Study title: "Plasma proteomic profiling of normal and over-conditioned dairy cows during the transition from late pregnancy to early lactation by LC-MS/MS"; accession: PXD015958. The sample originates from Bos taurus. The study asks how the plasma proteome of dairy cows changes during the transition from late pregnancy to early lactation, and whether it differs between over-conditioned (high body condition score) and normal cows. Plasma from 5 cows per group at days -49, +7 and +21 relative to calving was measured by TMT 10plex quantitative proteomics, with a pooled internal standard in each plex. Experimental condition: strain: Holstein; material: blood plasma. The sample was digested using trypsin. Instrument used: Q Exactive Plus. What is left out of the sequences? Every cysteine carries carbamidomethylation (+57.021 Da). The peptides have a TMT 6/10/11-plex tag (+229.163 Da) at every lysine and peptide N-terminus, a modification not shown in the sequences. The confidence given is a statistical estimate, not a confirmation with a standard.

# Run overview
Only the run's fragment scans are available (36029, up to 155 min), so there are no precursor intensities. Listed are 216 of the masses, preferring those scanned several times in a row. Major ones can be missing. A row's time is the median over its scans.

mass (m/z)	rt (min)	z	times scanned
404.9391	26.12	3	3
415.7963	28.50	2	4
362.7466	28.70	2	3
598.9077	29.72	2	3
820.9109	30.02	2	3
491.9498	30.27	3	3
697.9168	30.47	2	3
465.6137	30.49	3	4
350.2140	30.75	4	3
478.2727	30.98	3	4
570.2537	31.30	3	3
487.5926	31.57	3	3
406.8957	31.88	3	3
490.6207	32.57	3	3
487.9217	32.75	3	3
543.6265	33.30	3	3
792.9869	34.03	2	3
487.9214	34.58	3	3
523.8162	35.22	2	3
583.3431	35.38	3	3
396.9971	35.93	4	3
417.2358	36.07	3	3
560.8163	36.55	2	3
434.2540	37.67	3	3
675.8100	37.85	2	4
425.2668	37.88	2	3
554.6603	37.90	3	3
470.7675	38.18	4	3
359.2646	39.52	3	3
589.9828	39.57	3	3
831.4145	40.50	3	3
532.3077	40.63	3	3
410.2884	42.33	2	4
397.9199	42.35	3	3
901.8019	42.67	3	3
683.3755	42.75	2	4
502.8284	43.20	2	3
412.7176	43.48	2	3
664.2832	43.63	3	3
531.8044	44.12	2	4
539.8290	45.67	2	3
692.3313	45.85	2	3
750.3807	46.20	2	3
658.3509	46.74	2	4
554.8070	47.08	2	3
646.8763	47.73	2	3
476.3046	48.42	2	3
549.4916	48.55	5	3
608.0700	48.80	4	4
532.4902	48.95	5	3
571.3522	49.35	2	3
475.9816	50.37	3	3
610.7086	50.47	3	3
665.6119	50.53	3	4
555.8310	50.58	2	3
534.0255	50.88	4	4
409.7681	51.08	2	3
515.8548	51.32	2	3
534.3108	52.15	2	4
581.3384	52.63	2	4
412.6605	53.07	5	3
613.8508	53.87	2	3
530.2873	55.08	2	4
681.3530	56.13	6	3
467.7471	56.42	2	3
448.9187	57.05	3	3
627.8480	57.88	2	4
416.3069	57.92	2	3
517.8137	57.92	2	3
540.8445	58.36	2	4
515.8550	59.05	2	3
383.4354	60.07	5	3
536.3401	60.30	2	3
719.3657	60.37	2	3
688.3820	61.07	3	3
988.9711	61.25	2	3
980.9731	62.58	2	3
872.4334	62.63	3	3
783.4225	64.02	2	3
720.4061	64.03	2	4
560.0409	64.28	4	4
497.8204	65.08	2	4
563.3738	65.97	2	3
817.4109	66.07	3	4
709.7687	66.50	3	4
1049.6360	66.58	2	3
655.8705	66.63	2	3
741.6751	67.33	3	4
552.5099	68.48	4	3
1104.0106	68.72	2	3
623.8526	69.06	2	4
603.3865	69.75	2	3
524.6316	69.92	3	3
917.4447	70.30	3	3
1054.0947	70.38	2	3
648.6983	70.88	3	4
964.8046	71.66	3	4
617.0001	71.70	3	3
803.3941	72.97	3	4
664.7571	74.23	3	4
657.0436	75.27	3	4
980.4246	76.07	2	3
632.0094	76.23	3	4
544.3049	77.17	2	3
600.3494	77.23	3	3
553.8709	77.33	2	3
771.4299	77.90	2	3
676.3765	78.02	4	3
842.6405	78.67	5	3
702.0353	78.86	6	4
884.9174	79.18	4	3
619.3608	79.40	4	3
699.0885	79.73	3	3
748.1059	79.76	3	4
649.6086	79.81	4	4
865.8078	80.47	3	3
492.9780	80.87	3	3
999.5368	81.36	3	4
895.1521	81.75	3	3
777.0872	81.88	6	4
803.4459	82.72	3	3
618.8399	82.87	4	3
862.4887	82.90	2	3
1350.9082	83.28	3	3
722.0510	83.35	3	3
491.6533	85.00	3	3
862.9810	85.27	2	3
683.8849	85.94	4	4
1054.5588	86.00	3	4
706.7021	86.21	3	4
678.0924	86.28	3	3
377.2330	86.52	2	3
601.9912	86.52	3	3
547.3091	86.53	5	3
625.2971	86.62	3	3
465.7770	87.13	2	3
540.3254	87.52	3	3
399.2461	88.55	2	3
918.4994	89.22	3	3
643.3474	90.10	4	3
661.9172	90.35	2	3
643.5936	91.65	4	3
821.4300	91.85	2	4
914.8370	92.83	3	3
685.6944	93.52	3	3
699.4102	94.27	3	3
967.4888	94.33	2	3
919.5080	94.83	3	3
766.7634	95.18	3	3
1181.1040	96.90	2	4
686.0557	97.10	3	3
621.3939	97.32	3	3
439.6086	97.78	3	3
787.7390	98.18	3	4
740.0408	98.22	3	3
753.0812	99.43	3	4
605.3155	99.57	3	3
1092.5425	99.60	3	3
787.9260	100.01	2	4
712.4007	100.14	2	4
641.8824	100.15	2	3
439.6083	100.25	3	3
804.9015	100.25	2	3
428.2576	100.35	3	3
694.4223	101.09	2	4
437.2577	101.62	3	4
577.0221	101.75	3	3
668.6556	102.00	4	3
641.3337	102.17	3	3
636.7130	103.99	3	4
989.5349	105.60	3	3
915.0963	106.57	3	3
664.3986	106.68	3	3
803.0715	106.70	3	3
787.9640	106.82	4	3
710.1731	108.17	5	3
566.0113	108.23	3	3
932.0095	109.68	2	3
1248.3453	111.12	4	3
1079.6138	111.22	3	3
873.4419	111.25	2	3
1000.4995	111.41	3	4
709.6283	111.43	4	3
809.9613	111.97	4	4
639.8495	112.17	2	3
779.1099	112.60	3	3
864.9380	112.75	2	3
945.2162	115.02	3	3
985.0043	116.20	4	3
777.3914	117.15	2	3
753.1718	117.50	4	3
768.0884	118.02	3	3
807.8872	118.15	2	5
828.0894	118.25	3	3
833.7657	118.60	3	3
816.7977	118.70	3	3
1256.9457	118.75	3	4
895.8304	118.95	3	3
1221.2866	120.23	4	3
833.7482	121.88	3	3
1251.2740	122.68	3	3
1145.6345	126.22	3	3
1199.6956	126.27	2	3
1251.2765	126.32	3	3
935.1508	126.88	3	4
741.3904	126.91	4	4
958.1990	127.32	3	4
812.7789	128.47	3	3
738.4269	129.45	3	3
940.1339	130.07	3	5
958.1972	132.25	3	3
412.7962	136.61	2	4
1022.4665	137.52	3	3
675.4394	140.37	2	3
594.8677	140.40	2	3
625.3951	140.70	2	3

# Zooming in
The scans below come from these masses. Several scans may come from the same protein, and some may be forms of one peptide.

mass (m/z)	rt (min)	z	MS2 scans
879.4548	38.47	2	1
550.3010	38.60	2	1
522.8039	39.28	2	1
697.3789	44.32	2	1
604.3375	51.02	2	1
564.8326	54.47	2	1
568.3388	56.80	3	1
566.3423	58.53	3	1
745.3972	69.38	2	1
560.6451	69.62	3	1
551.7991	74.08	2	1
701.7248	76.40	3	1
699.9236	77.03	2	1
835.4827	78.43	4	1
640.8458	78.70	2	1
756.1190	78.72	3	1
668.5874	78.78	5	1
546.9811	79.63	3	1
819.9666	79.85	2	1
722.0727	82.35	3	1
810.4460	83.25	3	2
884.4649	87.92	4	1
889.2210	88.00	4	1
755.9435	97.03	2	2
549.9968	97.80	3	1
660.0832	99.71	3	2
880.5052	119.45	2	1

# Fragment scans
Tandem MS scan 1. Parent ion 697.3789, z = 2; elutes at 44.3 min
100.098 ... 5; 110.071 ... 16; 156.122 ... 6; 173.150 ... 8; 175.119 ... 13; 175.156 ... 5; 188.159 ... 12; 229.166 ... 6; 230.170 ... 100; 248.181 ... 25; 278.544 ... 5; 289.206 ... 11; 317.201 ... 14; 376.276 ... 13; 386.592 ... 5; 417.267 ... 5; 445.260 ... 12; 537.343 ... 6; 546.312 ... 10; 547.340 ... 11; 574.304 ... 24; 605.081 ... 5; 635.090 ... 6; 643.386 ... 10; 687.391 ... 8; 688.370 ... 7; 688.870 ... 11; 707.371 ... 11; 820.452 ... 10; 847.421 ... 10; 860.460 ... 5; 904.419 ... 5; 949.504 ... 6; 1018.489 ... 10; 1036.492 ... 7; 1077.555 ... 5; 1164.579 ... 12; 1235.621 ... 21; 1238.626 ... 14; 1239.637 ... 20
Peptide: SQELCGNK - high
Protein: Pregnancy zone protein (LOC506828, F1MJK3)
Ions assigned: 230.170: tag ion | 289.206: a1 | 317.201: b1 | 376.276: y1 | 417.267: a2 | 445.260: b2 | 546.312: a3 | 547.340: y3 | 574.304: b3 | 687.391: b4 | 688.370: prec-H2O^2 | 688.870: prec-NH3^2 | 707.371: y4 | 820.452: y5 | 847.421: b5 | 949.504: y6 | 1018.489: b7 | 1077.555: y7

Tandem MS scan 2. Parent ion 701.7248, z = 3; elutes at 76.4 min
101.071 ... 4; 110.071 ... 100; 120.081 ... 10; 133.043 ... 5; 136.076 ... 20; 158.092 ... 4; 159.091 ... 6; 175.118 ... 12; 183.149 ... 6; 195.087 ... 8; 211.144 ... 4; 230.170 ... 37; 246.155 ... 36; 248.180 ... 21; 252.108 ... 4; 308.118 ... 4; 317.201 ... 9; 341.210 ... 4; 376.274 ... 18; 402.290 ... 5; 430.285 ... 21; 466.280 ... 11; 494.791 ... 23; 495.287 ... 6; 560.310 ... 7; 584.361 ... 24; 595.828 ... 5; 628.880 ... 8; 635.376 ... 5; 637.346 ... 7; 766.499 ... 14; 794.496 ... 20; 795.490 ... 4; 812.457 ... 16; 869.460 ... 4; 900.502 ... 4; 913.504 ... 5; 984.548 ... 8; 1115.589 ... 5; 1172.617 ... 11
Peptide: SLPGPIHGMATPLAGIDAR - high
Protein: Pregnancy zone protein (LOC506828, F1MJK3)
Ions assigned: 110.071: H immonium | 158.092: y1-NH3 | 175.118: y1 | 183.149: int(LP-CO) | 195.087: int(HG) | 211.144: int(LP) | 230.170: tag ion | 246.155: y2 | 317.201: b1 | 402.290: a2 | 430.285: b2 | 466.280: b7^2 | 494.791: b8^2 | 560.310: b9^2 | 584.361: b4 | 595.828: b10^2 | 637.346: b11-H2O^2 | 766.499: a6 | 794.496: b6 | 812.457: y8 | 913.504: y9 | 984.548: y10 | 1115.589: y11 | 1172.617: y12

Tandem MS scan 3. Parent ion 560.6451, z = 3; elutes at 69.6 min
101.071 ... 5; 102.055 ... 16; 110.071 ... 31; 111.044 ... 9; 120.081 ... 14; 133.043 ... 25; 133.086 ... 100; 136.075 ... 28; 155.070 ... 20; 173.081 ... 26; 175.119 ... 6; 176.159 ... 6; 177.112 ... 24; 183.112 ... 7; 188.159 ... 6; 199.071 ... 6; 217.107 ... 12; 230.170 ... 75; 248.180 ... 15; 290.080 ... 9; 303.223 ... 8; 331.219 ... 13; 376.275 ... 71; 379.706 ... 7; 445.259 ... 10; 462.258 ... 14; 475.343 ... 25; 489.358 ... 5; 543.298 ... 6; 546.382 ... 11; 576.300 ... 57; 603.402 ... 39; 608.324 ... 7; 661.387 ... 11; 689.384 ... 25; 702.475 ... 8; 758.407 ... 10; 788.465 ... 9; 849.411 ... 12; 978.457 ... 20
Peptide: TMNICEVGAVK - high
Protein: Complement component C6 (C6, Q29RU4)
Ions assigned: 102.055: E immonium | 133.043: C(cam) immonium | 230.170: tag ion | 303.223: a1 | 331.219: b1 | 376.275: y1 | 462.258: b2 | 475.343: y2 | 546.382: y3 | 576.300: b3 | 603.402: y4 | 661.387: a4 | 689.384: b4 | 702.475: y5 | 849.411: b5 | 978.457: b6

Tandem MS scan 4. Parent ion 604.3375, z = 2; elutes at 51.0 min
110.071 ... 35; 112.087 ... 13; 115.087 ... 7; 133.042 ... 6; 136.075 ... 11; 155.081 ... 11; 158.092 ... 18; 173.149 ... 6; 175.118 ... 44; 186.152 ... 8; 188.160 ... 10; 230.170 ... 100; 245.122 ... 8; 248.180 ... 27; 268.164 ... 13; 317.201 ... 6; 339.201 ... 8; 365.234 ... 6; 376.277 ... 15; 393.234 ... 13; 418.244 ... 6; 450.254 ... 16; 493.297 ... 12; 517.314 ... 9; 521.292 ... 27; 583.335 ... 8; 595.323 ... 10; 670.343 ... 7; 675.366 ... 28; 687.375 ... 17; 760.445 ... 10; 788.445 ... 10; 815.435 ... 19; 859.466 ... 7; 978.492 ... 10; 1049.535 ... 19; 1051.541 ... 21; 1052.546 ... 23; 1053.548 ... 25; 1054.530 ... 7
Peptide: YGAPGLASSR - high
Protein: Pregnancy zone protein (LOC506828, F1MJK3)
Ions assigned: 112.087: R-NH3 immonium | 136.075: Y immonium | 158.092: y1-NH3 | 175.118: y1 | 230.170: tag ion | 245.122: y2-NH3 | 268.164: int(PGL) | 339.201: int(APGL) | 365.234: a1 | 393.234: b1 | 450.254: b2 | 493.297: a3 | 521.292: b3 | 595.323: prec-H2O^2 | 670.343: y7-NH3 | 675.366: b5 | 687.375: y7 | 788.445: b6 | 815.435: y9

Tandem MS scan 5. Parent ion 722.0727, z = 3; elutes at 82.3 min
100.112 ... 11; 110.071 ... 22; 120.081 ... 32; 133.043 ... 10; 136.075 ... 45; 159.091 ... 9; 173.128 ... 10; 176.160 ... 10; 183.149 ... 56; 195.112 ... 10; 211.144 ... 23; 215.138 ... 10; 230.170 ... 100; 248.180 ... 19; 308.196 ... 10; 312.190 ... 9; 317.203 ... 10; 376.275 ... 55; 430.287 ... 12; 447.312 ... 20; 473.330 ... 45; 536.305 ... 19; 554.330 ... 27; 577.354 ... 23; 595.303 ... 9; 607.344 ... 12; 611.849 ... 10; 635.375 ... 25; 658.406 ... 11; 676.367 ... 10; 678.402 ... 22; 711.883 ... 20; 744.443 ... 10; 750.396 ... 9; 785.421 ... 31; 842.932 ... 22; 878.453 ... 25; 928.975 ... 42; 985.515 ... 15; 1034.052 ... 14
Peptide: LVSLSAQNLVDCSTAK - low
Protein: Cathepsin S (CTSS, P25326), if the peptide is right
Ions assigned: 133.043: C(cam) immonium | 230.170: tag ion | 376.275: y1 | 430.287: y2-NH3 | 447.312: y2

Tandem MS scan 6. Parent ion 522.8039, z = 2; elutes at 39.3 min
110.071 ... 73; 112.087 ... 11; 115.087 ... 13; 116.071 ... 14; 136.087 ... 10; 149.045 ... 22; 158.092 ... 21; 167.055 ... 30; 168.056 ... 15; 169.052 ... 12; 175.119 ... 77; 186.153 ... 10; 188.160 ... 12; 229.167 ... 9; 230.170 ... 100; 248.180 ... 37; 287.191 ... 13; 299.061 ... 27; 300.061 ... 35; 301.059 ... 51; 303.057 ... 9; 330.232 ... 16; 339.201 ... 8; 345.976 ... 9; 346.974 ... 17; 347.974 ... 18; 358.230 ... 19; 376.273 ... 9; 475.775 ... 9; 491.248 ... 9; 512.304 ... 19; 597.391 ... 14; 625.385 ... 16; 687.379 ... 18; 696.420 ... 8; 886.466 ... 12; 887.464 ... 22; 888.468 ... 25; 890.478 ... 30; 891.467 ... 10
Compared with scan 4, the neutral mass is about 163.07 Da lighter. Shared peaks include scan 4's y1 and y7. Shifted by that mass: scan 4's b2 to 287.191 (b1 here), b3 to 358.230 (b2 here), b5 to 512.304 (b4 here), b6 to 625.385 (b5 here).
Peptide: GAPGLASSR - high
Protein: Pregnancy zone protein (LOC506828, F1MJK3)
Ions assigned: 112.087: R-NH3 immonium | 158.092: y1-NH3 | 175.119: y1 | 230.170: tag ion | 287.191: b1 | 330.232: a2 | 339.201: int(APGL) | 358.230: b2 | 512.304: b4 | 597.391: a5 | 625.385: b5 | 687.379: y7 | 696.420: b6

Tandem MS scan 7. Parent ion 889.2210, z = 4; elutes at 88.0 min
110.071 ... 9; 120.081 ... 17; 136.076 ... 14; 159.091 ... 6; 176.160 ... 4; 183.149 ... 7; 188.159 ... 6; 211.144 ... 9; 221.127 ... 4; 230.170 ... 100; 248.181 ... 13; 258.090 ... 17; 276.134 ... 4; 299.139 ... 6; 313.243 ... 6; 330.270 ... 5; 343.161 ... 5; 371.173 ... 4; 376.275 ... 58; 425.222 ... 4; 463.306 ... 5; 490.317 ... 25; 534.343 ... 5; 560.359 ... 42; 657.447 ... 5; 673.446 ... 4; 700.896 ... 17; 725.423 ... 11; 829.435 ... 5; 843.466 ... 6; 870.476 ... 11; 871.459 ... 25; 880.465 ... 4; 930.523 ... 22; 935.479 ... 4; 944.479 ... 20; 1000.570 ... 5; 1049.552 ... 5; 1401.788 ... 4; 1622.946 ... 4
Peptide: SILRPSQFGGQPCTEPLM[+15.9949]TFQPCIPSK with an M+3 precursor - fairly high
Protein: Complement component C6 (C6, Q29RU4)
Ions assigned: 120.081: F immonium | 183.149: int(PL-CO) | 211.144: int(PL) | 230.170: tag ion | 258.090: int(PC) | 276.134: int(QF) | 371.173: int(PCI) | 376.275: y1 | 463.306: y2 | 560.359: y3 | 673.446: y4 | 700.896: b11^2 | 829.435: b13^2 | 871.459: b14-NH3^2 | 930.523: y6 | 935.479: b15-H2O^2 | 944.479: b15^2 | 1049.552: b17^2

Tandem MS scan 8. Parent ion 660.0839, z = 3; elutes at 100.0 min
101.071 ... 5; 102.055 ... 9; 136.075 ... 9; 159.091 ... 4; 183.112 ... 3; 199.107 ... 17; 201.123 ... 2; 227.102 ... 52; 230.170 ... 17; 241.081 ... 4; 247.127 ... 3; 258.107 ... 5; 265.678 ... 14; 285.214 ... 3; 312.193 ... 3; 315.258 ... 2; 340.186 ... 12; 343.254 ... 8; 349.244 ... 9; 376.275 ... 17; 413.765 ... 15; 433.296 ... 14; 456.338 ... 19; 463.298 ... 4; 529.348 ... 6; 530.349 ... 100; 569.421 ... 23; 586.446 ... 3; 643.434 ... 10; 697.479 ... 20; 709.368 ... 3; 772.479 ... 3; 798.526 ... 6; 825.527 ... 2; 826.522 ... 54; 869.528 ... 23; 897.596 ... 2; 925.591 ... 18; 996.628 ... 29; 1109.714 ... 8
Peptide: LLLQEVALPEIPGK - high
Protein: Pregnancy zone protein (LOC506828, F1MJK3)
Ions assigned: 101.071: Q immonium | 102.055: E immonium | 199.107: int(PE-CO) | 227.102: int(PE) | 230.170: tag ion | 258.107: int(QE) | 265.678: y3^2 | 315.258: a1 | 340.186: int(LPE) | 343.254: b1 | 376.275: y1 | 433.296: y2 | 456.338: b2 | 530.349: y3 | 569.421: b3 | 643.434: y4 | 697.479: b4 | 772.479: y5 | 798.526: a5 | 826.522: b5 | 869.528: y6 | 897.596: a6 | 925.591: b6 | 996.628: b7 | 1109.714: b8

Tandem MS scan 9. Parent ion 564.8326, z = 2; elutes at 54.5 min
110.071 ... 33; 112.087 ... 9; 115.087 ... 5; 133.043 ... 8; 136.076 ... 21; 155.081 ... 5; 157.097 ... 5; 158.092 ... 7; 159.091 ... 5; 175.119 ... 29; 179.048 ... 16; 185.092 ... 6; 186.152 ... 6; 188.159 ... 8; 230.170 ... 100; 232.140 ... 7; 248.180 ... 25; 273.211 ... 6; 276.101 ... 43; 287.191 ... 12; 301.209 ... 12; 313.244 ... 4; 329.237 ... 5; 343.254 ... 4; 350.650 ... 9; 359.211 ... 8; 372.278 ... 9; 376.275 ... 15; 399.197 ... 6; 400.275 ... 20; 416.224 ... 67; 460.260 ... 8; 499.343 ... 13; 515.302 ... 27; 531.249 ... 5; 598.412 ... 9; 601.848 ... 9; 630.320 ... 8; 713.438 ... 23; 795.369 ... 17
Peptide: GLVVN[+0.9840]GPSR - high
Protein: Complement component C6 (C6, Q29RU4)
Ions assigned: 112.087: R-NH3 immonium | 158.092: y1-NH3 | 175.119: y1 | 230.170: tag ion | 287.191: b1 | 372.278: a2 | 399.197: y4-NH3 | 400.275: b2 | 416.224: y4 | 499.343: b3 | 531.249: y5 | 598.412: b4 | 630.320: y6 | 713.438: b5

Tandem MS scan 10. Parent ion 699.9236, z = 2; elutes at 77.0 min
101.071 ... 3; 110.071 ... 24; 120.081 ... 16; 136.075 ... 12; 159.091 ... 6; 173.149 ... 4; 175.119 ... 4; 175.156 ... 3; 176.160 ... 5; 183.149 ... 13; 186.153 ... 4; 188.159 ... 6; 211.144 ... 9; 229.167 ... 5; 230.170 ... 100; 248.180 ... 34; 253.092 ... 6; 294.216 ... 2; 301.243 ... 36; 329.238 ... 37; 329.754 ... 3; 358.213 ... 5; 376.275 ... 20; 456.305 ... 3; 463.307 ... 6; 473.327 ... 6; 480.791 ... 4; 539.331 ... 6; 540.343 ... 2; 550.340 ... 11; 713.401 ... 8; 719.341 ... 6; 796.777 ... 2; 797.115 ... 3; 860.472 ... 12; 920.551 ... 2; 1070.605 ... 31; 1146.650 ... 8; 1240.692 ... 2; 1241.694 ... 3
Peptide: VPIFYSSK - high
Protein: Complement component C6 (C6, Q29RU4)
Ions assigned: 120.081: F immonium | 136.075: Y immonium | 183.149: int(PI-CO) | 211.144: int(PI) | 230.170: tag ion | 301.243: a1 | 329.238: b1 | 358.213: int(PIF) | 376.275: y1 | 463.307: y2 | 550.340: y3 | 713.401: y4 | 860.472: y5 | 1070.605: y7

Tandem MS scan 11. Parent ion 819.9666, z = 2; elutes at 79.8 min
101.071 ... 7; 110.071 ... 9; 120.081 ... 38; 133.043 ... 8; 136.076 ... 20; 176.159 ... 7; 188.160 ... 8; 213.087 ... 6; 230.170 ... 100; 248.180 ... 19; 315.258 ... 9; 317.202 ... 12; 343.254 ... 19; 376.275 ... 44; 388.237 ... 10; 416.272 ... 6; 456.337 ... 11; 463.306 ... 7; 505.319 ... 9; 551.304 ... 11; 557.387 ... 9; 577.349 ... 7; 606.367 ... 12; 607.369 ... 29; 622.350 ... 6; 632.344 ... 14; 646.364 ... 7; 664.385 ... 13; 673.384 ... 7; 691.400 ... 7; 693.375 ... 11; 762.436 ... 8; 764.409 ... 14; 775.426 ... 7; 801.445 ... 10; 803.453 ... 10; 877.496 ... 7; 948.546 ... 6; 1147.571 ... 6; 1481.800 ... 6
Peptide: SAYAAALAWEK - high
Protein: Complement component C6 (C6, Q29RU4)
Ions assigned: 136.076: Y immonium | 230.170: tag ion | 317.202: b1 | 376.275: y1 | 388.237: b2 | 505.319: y2 | 551.304: b3 | 622.350: b4 | 673.384: y3-H2O | 691.400: y3 | 693.375: b5 | 762.436: y4 | 764.409: b6 | 877.496: b7 | 948.546: b8

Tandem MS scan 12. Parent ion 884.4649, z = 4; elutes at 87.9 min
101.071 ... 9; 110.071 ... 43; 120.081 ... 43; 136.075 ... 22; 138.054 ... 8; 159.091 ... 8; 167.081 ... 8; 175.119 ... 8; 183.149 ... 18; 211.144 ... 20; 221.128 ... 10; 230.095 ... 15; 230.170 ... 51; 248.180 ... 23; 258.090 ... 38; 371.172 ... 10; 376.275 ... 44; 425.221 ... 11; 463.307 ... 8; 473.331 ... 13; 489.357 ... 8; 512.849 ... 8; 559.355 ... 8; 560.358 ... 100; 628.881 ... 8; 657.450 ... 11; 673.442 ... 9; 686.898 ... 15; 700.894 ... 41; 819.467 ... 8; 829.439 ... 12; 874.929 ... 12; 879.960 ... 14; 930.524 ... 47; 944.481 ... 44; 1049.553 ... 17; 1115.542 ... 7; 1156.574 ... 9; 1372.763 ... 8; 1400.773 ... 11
Peptide: SILRPSQFGGQPCTEPLMTFQPCIPSK - fairly high
Protein: Complement component C6 (C6, Q29RU4)
Ions assigned: 101.071: Q immonium | 120.081: F immonium | 183.149: int(PL-CO) | 211.144: int(PL) | 230.095: int(PC-CO) | 230.170: tag ion | 258.090: int(PC) | 371.172: int(PCI) | 376.275: y1 | 463.307: y2 | 560.358: y3 | 673.442: y4 | 700.894: b11^2 | 829.439: b13^2 | 879.960: b14^2 | 930.524: y6 | 944.481: b15^2 | 1049.553: b17^2 | 1400.773: b11

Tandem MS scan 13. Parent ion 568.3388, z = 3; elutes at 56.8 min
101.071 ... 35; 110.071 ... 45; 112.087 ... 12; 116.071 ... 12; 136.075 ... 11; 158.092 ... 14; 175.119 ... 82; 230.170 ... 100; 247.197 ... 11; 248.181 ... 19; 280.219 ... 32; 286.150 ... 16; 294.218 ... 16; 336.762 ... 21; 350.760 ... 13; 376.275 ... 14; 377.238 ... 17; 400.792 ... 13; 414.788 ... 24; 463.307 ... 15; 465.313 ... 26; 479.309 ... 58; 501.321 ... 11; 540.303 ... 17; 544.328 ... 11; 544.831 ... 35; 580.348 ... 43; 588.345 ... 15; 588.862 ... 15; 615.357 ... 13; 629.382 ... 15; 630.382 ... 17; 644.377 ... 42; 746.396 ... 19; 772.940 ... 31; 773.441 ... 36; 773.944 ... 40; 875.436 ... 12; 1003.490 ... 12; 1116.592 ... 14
Peptide: KLQEMAQIQR - high
Protein: Pregnancy zone protein (LOC506828, F1MJK3)
Ions assigned: 101.071: Q immonium | 112.087: R-NH3 immonium | 158.092: y1-NH3 | 175.119: y1 | 230.170: tag ion | 286.150: y2-NH3 | 294.218: b1^2 | 350.760: b2^2 | 414.788: b3^2 | 479.309: b4^2 | 544.831: b5^2 | 580.348: b6^2 | 615.357: y5 | 644.377: b7^2 | 746.396: y6 | 875.436: y7 | 1003.490: y8 | 1116.592: y9

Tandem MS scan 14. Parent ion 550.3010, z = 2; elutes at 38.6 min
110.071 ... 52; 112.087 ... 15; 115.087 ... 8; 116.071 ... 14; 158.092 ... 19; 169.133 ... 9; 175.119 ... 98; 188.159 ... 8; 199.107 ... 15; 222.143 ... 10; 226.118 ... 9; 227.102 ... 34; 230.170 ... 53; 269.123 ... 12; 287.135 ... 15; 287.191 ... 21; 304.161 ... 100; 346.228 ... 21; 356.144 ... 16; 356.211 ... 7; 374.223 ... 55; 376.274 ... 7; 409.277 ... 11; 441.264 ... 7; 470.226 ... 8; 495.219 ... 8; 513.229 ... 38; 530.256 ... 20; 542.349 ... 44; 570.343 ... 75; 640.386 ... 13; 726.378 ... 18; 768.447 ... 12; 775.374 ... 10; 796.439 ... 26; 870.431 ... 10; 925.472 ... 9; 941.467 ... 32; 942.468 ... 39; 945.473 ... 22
Peptide: GSPVPEER - high
Protein: Complement component C6 (C6, Q29RU4)
Ions assigned: 112.087: R-NH3 immonium | 158.092: y1-NH3 | 175.119: y1 | 199.107: int(PE-CO) | 227.102: int(PE) | 230.170: tag ion | 287.135: y2-NH3 | 287.191: b1 | 304.161: y2 | 346.228: a2 | 356.144: int(PEE) | 356.211: b2-H2O | 374.223: b2 | 513.229: y4-NH3 | 530.256: y4 | 542.349: a4 | 570.343: b4 | 726.378: y6 | 768.447: a6 | 796.439: b6

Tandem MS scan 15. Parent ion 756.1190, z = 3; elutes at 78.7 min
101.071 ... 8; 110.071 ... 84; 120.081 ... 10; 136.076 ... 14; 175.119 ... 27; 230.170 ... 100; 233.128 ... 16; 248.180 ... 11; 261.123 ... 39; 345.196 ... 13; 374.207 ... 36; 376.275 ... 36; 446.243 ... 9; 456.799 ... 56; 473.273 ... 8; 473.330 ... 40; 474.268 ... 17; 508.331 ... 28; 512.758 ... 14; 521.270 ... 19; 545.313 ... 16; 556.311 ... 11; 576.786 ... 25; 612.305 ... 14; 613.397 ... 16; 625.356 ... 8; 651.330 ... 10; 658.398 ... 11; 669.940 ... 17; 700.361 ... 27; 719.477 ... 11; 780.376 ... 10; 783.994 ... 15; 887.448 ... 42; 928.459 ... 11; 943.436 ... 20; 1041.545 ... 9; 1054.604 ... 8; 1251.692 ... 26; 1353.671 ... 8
Peptide: DTVIKPLLVEPEGIER - high
Protein: Pregnancy zone protein (LOC506828, F1MJK3)
Ions assigned: 175.119: y1 | 230.170: tag ion | 345.196: b1 | 446.243: b2 | 474.268: y4 | 508.331: b5^2 | 545.313: b3 | 613.397: b7^2 | 658.398: b4 | 669.940: b8^2 | 700.361: y6 | 719.477: b9^2 | 783.994: b10^2 | 1041.545: y9 | 1251.692: y11
Looks chimeric with: FFTFDHQAVYECDK, charge 3, m/z 755.71; its peaks: 376.275: y1 | 625.356: b3 | 651.330: y3 | 780.376: y4 | 887.448: b5 | 943.436: y5

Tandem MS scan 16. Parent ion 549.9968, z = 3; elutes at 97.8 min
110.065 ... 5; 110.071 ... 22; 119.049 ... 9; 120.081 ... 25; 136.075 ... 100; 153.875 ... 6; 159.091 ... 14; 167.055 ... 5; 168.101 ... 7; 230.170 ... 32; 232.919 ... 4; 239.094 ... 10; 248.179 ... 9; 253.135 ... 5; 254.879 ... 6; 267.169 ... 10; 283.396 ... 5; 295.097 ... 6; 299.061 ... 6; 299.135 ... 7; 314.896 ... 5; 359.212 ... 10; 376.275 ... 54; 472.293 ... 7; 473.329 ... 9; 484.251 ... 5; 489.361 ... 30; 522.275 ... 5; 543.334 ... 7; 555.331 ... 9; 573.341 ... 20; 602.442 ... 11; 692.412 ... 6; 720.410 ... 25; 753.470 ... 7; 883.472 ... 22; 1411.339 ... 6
Peptide: ELTFYYLIK - high
Protein: Pregnancy zone protein (LOC506828, F1MJK3)
Ions assigned: 120.081: F immonium | 136.075: Y immonium | 230.170: tag ion | 359.212: b1 | 376.275: y1 | 472.293: b2 | 489.361: y2 | 555.331: b3-H2O | 573.341: b3 | 602.442: y3 | 692.412: a4 | 720.410: b4 | 883.472: b5

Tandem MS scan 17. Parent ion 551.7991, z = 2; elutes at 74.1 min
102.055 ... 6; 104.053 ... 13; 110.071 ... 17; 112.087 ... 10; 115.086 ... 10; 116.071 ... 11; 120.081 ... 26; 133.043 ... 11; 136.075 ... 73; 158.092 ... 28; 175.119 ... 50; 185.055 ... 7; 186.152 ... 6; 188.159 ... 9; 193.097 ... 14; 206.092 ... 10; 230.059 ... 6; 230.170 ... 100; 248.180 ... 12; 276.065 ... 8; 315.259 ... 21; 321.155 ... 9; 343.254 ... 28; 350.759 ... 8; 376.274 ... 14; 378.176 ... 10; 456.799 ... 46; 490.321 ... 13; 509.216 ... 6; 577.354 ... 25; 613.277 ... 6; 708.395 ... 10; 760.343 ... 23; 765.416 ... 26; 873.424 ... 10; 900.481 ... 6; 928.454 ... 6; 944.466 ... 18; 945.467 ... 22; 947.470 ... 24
Peptide: IFSMGYR - high
Protein: Pregnancy zone protein (LOC506828, F1MJK3)
Ions assigned: 104.053: M immonium | 112.087: R-NH3 immonium | 120.081: F immonium | 136.075: Y immonium | 158.092: y1-NH3 | 175.119: y1 | 230.170: tag ion | 315.259: a1 | 321.155: y2-NH3 | 343.254: b1 | 378.176: y3-NH3 | 490.321: b2 | 509.216: y4-NH3 | 577.354: b3 | 613.277: y5 | 708.395: b4 | 760.343: y6 | 765.416: b5

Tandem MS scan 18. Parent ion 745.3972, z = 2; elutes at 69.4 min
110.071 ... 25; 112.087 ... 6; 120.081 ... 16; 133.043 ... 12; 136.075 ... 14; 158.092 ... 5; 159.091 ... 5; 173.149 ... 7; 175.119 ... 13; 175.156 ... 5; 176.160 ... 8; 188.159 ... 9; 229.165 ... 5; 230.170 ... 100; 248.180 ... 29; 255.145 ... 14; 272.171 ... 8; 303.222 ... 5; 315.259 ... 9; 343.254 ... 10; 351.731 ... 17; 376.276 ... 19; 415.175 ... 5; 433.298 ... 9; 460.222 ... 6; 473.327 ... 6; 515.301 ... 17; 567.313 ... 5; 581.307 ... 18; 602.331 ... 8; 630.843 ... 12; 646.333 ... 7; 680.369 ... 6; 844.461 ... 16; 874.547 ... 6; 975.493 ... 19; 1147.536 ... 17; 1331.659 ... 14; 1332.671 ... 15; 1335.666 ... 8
Peptide: IGDSIELTCPR - high
Protein: Complement component C6 (C6, Q29RU4)
Ions assigned: 112.087: R-NH3 immonium | 133.043: C(cam) immonium | 158.092: y1-NH3 | 175.119: y1 | 230.170: tag ion | 255.145: y2-NH3 | 272.171: y2 | 315.259: a1 | 343.254: b1 | 415.175: y3-NH3 | 515.301: b3 | 602.331: b4 | 646.333: y5 | 844.461: b6 | 975.493: y8 | 1147.536: y10

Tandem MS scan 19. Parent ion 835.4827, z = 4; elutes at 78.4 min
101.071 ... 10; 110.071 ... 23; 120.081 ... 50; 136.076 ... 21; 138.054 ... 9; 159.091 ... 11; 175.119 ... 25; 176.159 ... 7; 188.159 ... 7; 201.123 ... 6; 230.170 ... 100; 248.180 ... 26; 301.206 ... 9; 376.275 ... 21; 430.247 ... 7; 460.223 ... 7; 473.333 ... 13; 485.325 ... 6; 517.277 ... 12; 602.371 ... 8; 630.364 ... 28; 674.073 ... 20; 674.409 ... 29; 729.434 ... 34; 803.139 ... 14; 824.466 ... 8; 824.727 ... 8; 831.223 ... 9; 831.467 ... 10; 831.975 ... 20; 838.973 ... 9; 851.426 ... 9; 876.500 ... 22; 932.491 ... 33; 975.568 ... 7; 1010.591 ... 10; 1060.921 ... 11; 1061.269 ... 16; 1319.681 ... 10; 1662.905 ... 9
Peptide: AESLVFVQTDKPIYKPGQTVQFR - high
Protein: Pregnancy zone protein (LOC506828, F1MJK3)
Ions assigned: 101.071: Q immonium | 120.081: F immonium | 136.076: Y immonium | 175.119: y1 | 201.123: int(SL) | 230.170: tag ion | 301.206: b1 | 430.247: b2 | 517.277: b3 | 602.371: a4 | 630.364: b4 | 674.073: y13^3 | 674.409: y13^3 M+1 | 729.434: b5 | 803.139: b15^3 | 831.223: prec-NH3^4 | 831.467: prec-NH3^4 M+1 | 831.975: y12^2 | 838.973: b11^2 | 876.500: b6 | 932.491: y8 | 975.568: b7

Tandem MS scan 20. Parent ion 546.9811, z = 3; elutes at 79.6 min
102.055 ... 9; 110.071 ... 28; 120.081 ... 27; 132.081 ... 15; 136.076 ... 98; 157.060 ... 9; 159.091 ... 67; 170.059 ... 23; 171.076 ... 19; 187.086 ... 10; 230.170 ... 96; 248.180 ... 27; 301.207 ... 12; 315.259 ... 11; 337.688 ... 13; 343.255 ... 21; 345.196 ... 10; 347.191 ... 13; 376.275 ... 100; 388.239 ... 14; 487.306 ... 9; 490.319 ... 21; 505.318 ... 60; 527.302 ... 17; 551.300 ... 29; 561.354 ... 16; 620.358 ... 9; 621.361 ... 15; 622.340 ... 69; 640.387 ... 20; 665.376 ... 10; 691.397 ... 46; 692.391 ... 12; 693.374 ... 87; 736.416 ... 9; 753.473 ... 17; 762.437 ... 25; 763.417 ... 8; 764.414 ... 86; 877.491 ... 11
Same neutral mass as scan 11, at another charge and at about the same time. The peaks in common include that scan's b4, b5, b6, b7, y1, y2, y3 and y4.
Peptide: SAYAAALAWEK - high
Protein: Complement component C6 (C6, Q29RU4)
Ions assigned: 102.055: E immonium | 136.076: Y immonium | 159.091: W immonium | 230.170: tag ion | 337.688: y3-NH3^2 | 376.275: y1 | 388.239: b2 | 487.306: y2-H2O | 505.318: y2 | 551.300: b3 | 622.340: b4 | 691.397: y3 | 693.374: b5 | 736.416: a6 | 762.437: y4 | 764.414: b6 | 877.491: b7

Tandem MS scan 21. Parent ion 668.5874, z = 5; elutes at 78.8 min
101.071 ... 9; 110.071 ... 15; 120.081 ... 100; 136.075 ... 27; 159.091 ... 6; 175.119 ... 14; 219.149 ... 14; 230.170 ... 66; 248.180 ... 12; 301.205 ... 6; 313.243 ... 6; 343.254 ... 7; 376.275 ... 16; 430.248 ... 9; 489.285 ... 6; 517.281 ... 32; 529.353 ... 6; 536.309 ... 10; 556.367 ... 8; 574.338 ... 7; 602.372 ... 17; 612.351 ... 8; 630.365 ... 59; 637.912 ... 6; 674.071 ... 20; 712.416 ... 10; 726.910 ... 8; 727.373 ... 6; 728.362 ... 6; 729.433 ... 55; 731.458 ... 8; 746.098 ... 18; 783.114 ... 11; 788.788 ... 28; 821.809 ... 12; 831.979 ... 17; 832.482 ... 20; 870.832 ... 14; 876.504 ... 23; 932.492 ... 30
The same neutral mass as scan 19, in a different charge state and at about the same time. Recurring here: scan 19's b3, b4, b5, b6, y1, y8, y12^2 and y13^3.
Peptide: AESLVFVQTDKPIYKPGQTVQFR - high
Protein: Pregnancy zone protein (LOC506828, F1MJK3)
Ions assigned: 101.071: Q immonium | 120.081: F immonium | 136.075: Y immonium | 175.119: y1 | 230.170: tag ion | 301.205: b1 | 430.248: b2 | 489.285: a3 | 517.281: b3 | 574.338: int(TDK) | 602.372: a4 | 612.351: b4-H2O | 630.365: b4 | 674.071: y13^3 | 712.416: y14^3 | 726.910: y10^2 | 729.433: b5 | 746.098: y15^3 | 788.788: y16^3 | 821.809: y17^3 | 831.979: y12^2 | 832.482: y12^2 M+1 | 870.832: y18^3 | 876.504: b6 | 932.492: y8

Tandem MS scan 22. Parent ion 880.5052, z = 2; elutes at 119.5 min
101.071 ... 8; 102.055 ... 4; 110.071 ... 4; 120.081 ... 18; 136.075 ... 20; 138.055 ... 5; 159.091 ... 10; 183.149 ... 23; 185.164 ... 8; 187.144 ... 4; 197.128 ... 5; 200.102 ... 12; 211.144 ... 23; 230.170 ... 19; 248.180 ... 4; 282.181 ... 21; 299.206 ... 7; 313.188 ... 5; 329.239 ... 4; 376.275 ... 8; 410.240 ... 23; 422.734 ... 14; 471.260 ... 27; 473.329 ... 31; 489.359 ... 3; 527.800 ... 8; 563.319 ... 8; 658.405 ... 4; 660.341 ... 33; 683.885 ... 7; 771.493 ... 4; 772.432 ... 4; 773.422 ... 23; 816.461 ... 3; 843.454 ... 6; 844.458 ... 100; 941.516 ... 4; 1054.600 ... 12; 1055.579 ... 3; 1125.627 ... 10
Peptide: VESDIAPIAQLLVY - high
Protein: Pregnancy zone protein (LOC506828, F1MJK3)
Ions assigned: 101.071: Q immonium | 102.055: E immonium | 136.075: Y immonium | 230.170: tag ion | 282.181: int(IAP) | 313.188: int(IAQ) | 329.239: b1 | 410.240: int(PIAQ) | 660.341: b4 | 773.422: b5 | 816.461: a6 | 844.458: b6 | 941.516: b7 | 1054.600: b8 | 1125.627: b9

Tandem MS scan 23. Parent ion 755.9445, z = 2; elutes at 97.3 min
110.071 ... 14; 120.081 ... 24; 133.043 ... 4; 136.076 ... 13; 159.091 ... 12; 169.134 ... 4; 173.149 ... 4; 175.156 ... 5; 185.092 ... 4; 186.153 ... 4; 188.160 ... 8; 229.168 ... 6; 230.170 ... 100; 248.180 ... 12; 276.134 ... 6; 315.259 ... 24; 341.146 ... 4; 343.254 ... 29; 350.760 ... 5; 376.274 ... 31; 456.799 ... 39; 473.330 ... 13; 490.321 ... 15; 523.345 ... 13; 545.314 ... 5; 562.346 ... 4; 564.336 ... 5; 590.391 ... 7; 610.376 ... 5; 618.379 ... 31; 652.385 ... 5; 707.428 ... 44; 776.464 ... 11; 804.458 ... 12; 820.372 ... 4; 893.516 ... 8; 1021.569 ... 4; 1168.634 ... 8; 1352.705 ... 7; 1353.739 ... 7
Peptide: IFQWPSFK - high
Protein: Pregnancy zone protein (LOC506828, F1MJK3)
Ions assigned: 120.081: F immonium | 159.091: W immonium | 185.092: int(PS) | 230.170: tag ion | 276.134: int(FQ) | 315.259: a1 | 343.254: b1 | 376.274: y1 | 490.321: b2 | 523.345: y2 | 590.391: a3 | 610.376: y3 | 618.379: b3 | 707.428: y4 | 776.464: a4 | 804.458: b4 | 1021.569: y6 | 1168.634: y7

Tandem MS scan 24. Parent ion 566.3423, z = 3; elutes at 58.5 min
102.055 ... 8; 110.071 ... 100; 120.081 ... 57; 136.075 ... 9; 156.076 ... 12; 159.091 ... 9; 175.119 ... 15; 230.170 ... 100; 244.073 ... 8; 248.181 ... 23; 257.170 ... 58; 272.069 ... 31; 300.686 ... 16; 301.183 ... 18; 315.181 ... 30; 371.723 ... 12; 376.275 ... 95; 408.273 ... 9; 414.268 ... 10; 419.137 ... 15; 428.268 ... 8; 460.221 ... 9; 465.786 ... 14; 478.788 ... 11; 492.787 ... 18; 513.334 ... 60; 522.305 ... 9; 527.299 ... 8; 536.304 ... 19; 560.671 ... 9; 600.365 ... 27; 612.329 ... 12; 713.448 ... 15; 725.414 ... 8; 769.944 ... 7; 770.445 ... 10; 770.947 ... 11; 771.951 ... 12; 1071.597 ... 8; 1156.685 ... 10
Peptide: RNELLESLHK - high
Protein: Pregnancy zone protein (LOC506828, F1MJK3)
Ions assigned: 102.055: E immonium | 110.071: H immonium | 230.170: tag ion | 257.170: y2^2 | 315.181: b3^2 | 371.723: b4^2 | 376.275: y1 | 428.268: b5^2 | 492.787: b6^2 | 513.334: y2 | 527.299: b7-H2O^2 | 536.304: b7^2 | 560.671: prec-NH3^3 | 612.329: b3-NH3 | 713.448: y4 | 725.414: b4-NH3 | 1071.597: b7

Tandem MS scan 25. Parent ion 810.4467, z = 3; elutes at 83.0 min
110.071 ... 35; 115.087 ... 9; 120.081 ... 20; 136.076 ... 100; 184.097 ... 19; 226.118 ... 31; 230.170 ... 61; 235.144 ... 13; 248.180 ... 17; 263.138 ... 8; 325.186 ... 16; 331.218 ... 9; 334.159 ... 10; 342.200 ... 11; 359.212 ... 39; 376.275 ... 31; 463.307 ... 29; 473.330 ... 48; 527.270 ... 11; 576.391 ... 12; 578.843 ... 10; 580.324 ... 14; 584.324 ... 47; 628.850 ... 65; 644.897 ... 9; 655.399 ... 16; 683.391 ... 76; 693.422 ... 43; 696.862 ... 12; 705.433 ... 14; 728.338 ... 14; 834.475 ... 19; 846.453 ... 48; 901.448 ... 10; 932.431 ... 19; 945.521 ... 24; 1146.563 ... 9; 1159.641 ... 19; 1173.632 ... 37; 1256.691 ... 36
Peptide: CINAEDITHNGIIYIPK - fairly high
Protein: Pregnancy zone protein (LOC506828, F1MJK3)
Ions assigned: 110.071: H immonium | 136.076: Y immonium | 230.170: tag ion | 376.275: y1 | 473.330: y2 | 932.431: b6 | 1146.563: b8

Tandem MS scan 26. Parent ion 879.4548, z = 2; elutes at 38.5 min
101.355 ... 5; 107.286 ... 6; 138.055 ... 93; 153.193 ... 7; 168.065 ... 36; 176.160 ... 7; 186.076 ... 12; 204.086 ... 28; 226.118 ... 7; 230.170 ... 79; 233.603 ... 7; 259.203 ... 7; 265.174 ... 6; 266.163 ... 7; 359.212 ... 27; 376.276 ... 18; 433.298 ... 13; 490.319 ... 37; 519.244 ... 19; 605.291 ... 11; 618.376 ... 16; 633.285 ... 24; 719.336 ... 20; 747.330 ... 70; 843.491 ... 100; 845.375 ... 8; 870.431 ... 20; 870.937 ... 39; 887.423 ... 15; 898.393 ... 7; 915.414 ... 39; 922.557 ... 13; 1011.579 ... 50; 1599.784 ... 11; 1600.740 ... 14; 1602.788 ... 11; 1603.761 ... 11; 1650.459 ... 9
Peptide: ECNNPAPQQGGK - high
Protein: Complement component C6 (C6, Q29RU4)
Ions assigned: 226.118: int(PQ) | 230.170: tag ion | 359.212: b1 | 376.276: y1 | 433.298: y2 | 490.319: y3 | 519.244: b2 | 605.291: a3 | 618.376: y4 | 633.285: b3 | 719.336: a4 | 747.330: b4 | 843.491: y6 | 870.937: prec-NH3^2 | 887.423: a6 | 898.393: b6-NH3 | 915.414: b6 | 1011.579: y8

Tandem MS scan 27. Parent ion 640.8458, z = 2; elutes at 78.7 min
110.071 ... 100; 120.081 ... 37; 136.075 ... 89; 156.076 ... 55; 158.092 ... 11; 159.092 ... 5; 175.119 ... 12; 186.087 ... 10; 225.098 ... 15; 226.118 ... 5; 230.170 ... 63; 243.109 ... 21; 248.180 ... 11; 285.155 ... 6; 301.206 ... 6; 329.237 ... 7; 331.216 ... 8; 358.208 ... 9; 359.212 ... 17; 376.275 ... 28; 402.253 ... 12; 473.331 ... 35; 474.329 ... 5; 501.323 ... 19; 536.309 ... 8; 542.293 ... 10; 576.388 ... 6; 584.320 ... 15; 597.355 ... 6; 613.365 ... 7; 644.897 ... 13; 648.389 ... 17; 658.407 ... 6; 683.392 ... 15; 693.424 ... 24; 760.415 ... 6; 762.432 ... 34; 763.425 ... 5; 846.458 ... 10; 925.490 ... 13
Peptide: ATVFNYLSH - high
Protein: Pregnancy zone protein (LOC506828, F1MJK3)
Ions assigned: 110.071: H immonium | 120.081: F immonium | 136.075: Y immonium | 156.076: y1 | 225.098: y2-H2O | 230.170: tag ion | 243.109: y2 | 301.206: b1 | 402.253: b2 | 473.331: a3 | 501.323: b3 | 648.389: b4 | 762.432: b5 | 925.490: b6

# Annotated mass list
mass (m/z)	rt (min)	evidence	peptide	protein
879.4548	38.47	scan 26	ECNNPAPQQGGK	C6
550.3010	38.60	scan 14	GSPVPEER	C6
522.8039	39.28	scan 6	GAPGLASSR	Pregnancy zone protein (F1MJK3)
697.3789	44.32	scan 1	SQELCGNK	Pregnancy zone protein (F1MJK3)
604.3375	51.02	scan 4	YGAPGLASSR	Pregnancy zone protein (F1MJK3)
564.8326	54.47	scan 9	GLVVN[+0.9840]GPSR	C6
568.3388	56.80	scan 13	KLQEMAQIQR	Pregnancy zone protein (F1MJK3)
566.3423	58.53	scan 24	RNELLESLHK	Pregnancy zone protein (F1MJK3)
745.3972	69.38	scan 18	IGDSIELTCPR	C6
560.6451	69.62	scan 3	TMNICEVGAVK	C6
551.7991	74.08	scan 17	IFSMGYR	Pregnancy zone protein (F1MJK3)
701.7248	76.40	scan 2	SLPGPIHGMATPLAGIDAR	Pregnancy zone protein (F1MJK3)
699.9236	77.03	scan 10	VPIFYSSK	C6
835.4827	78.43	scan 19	AESLVFVQTDKPIYKPGQTVQFR	Pregnancy zone protein (F1MJK3)
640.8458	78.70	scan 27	ATVFNYLSH	Pregnancy zone protein (F1MJK3)
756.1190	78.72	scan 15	DTVIKPLLVEPEGIER	Pregnancy zone protein (F1MJK3)
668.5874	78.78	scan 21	AESLVFVQTDKPIYKPGQTVQFR	Pregnancy zone protein (F1MJK3)
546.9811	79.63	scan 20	SAYAAALAWEK	C6
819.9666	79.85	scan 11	SAYAAALAWEK	C6
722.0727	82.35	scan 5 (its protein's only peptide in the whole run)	LVSLSAQNLVDCSTAK (uncertain)	CTSS, if the peptide is right (rests on one peptide)
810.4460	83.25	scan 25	CINAEDITHNGIIYIPK	Pregnancy zone protein (F1MJK3)
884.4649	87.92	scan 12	SILRPSQFGGQPCTEPLMTFQPCIPSK	C6
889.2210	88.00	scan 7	SILRPSQFGGQPCTEPLM[+15.9949]TFQPCIPSK with an M+3 precursor	C6
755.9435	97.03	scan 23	IFQWPSFK	Pregnancy zone protein (F1MJK3)
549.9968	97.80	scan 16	ELTFYYLIK	Pregnancy zone protein (F1MJK3)
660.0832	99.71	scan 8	LLLQEVALPEIPGK	Pregnancy zone protein (F1MJK3)
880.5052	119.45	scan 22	VESDIAPIAQLLVY	Pregnancy zone protein (F1MJK3)

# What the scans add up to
- Scans 1, 2, 4, 6, 8, 13, 15, 16, 17, 19, 21, 22, 23, 24, 25 and 27: 15 peptides of Pregnancy zone protein (LOC506828, F1MJK3). These scans cover residues 120-142, 170-177, 488-496, 526-539, 623-629, 639-655, 698-726, 827-835, 894-901, 912-927, 1177-1186, 1312-1325 and 1413-1422 of its 1491 residues.
- Scans 3, 7, 9, 10, 11, 12, 14, 18, 20 and 26: 8 peptides of Complement component C6 (C6, Q29RU4). These scans cover residues 105-131, 281-288, 449-467, 588-599, 724-743 and 908-918 of its 932 residues.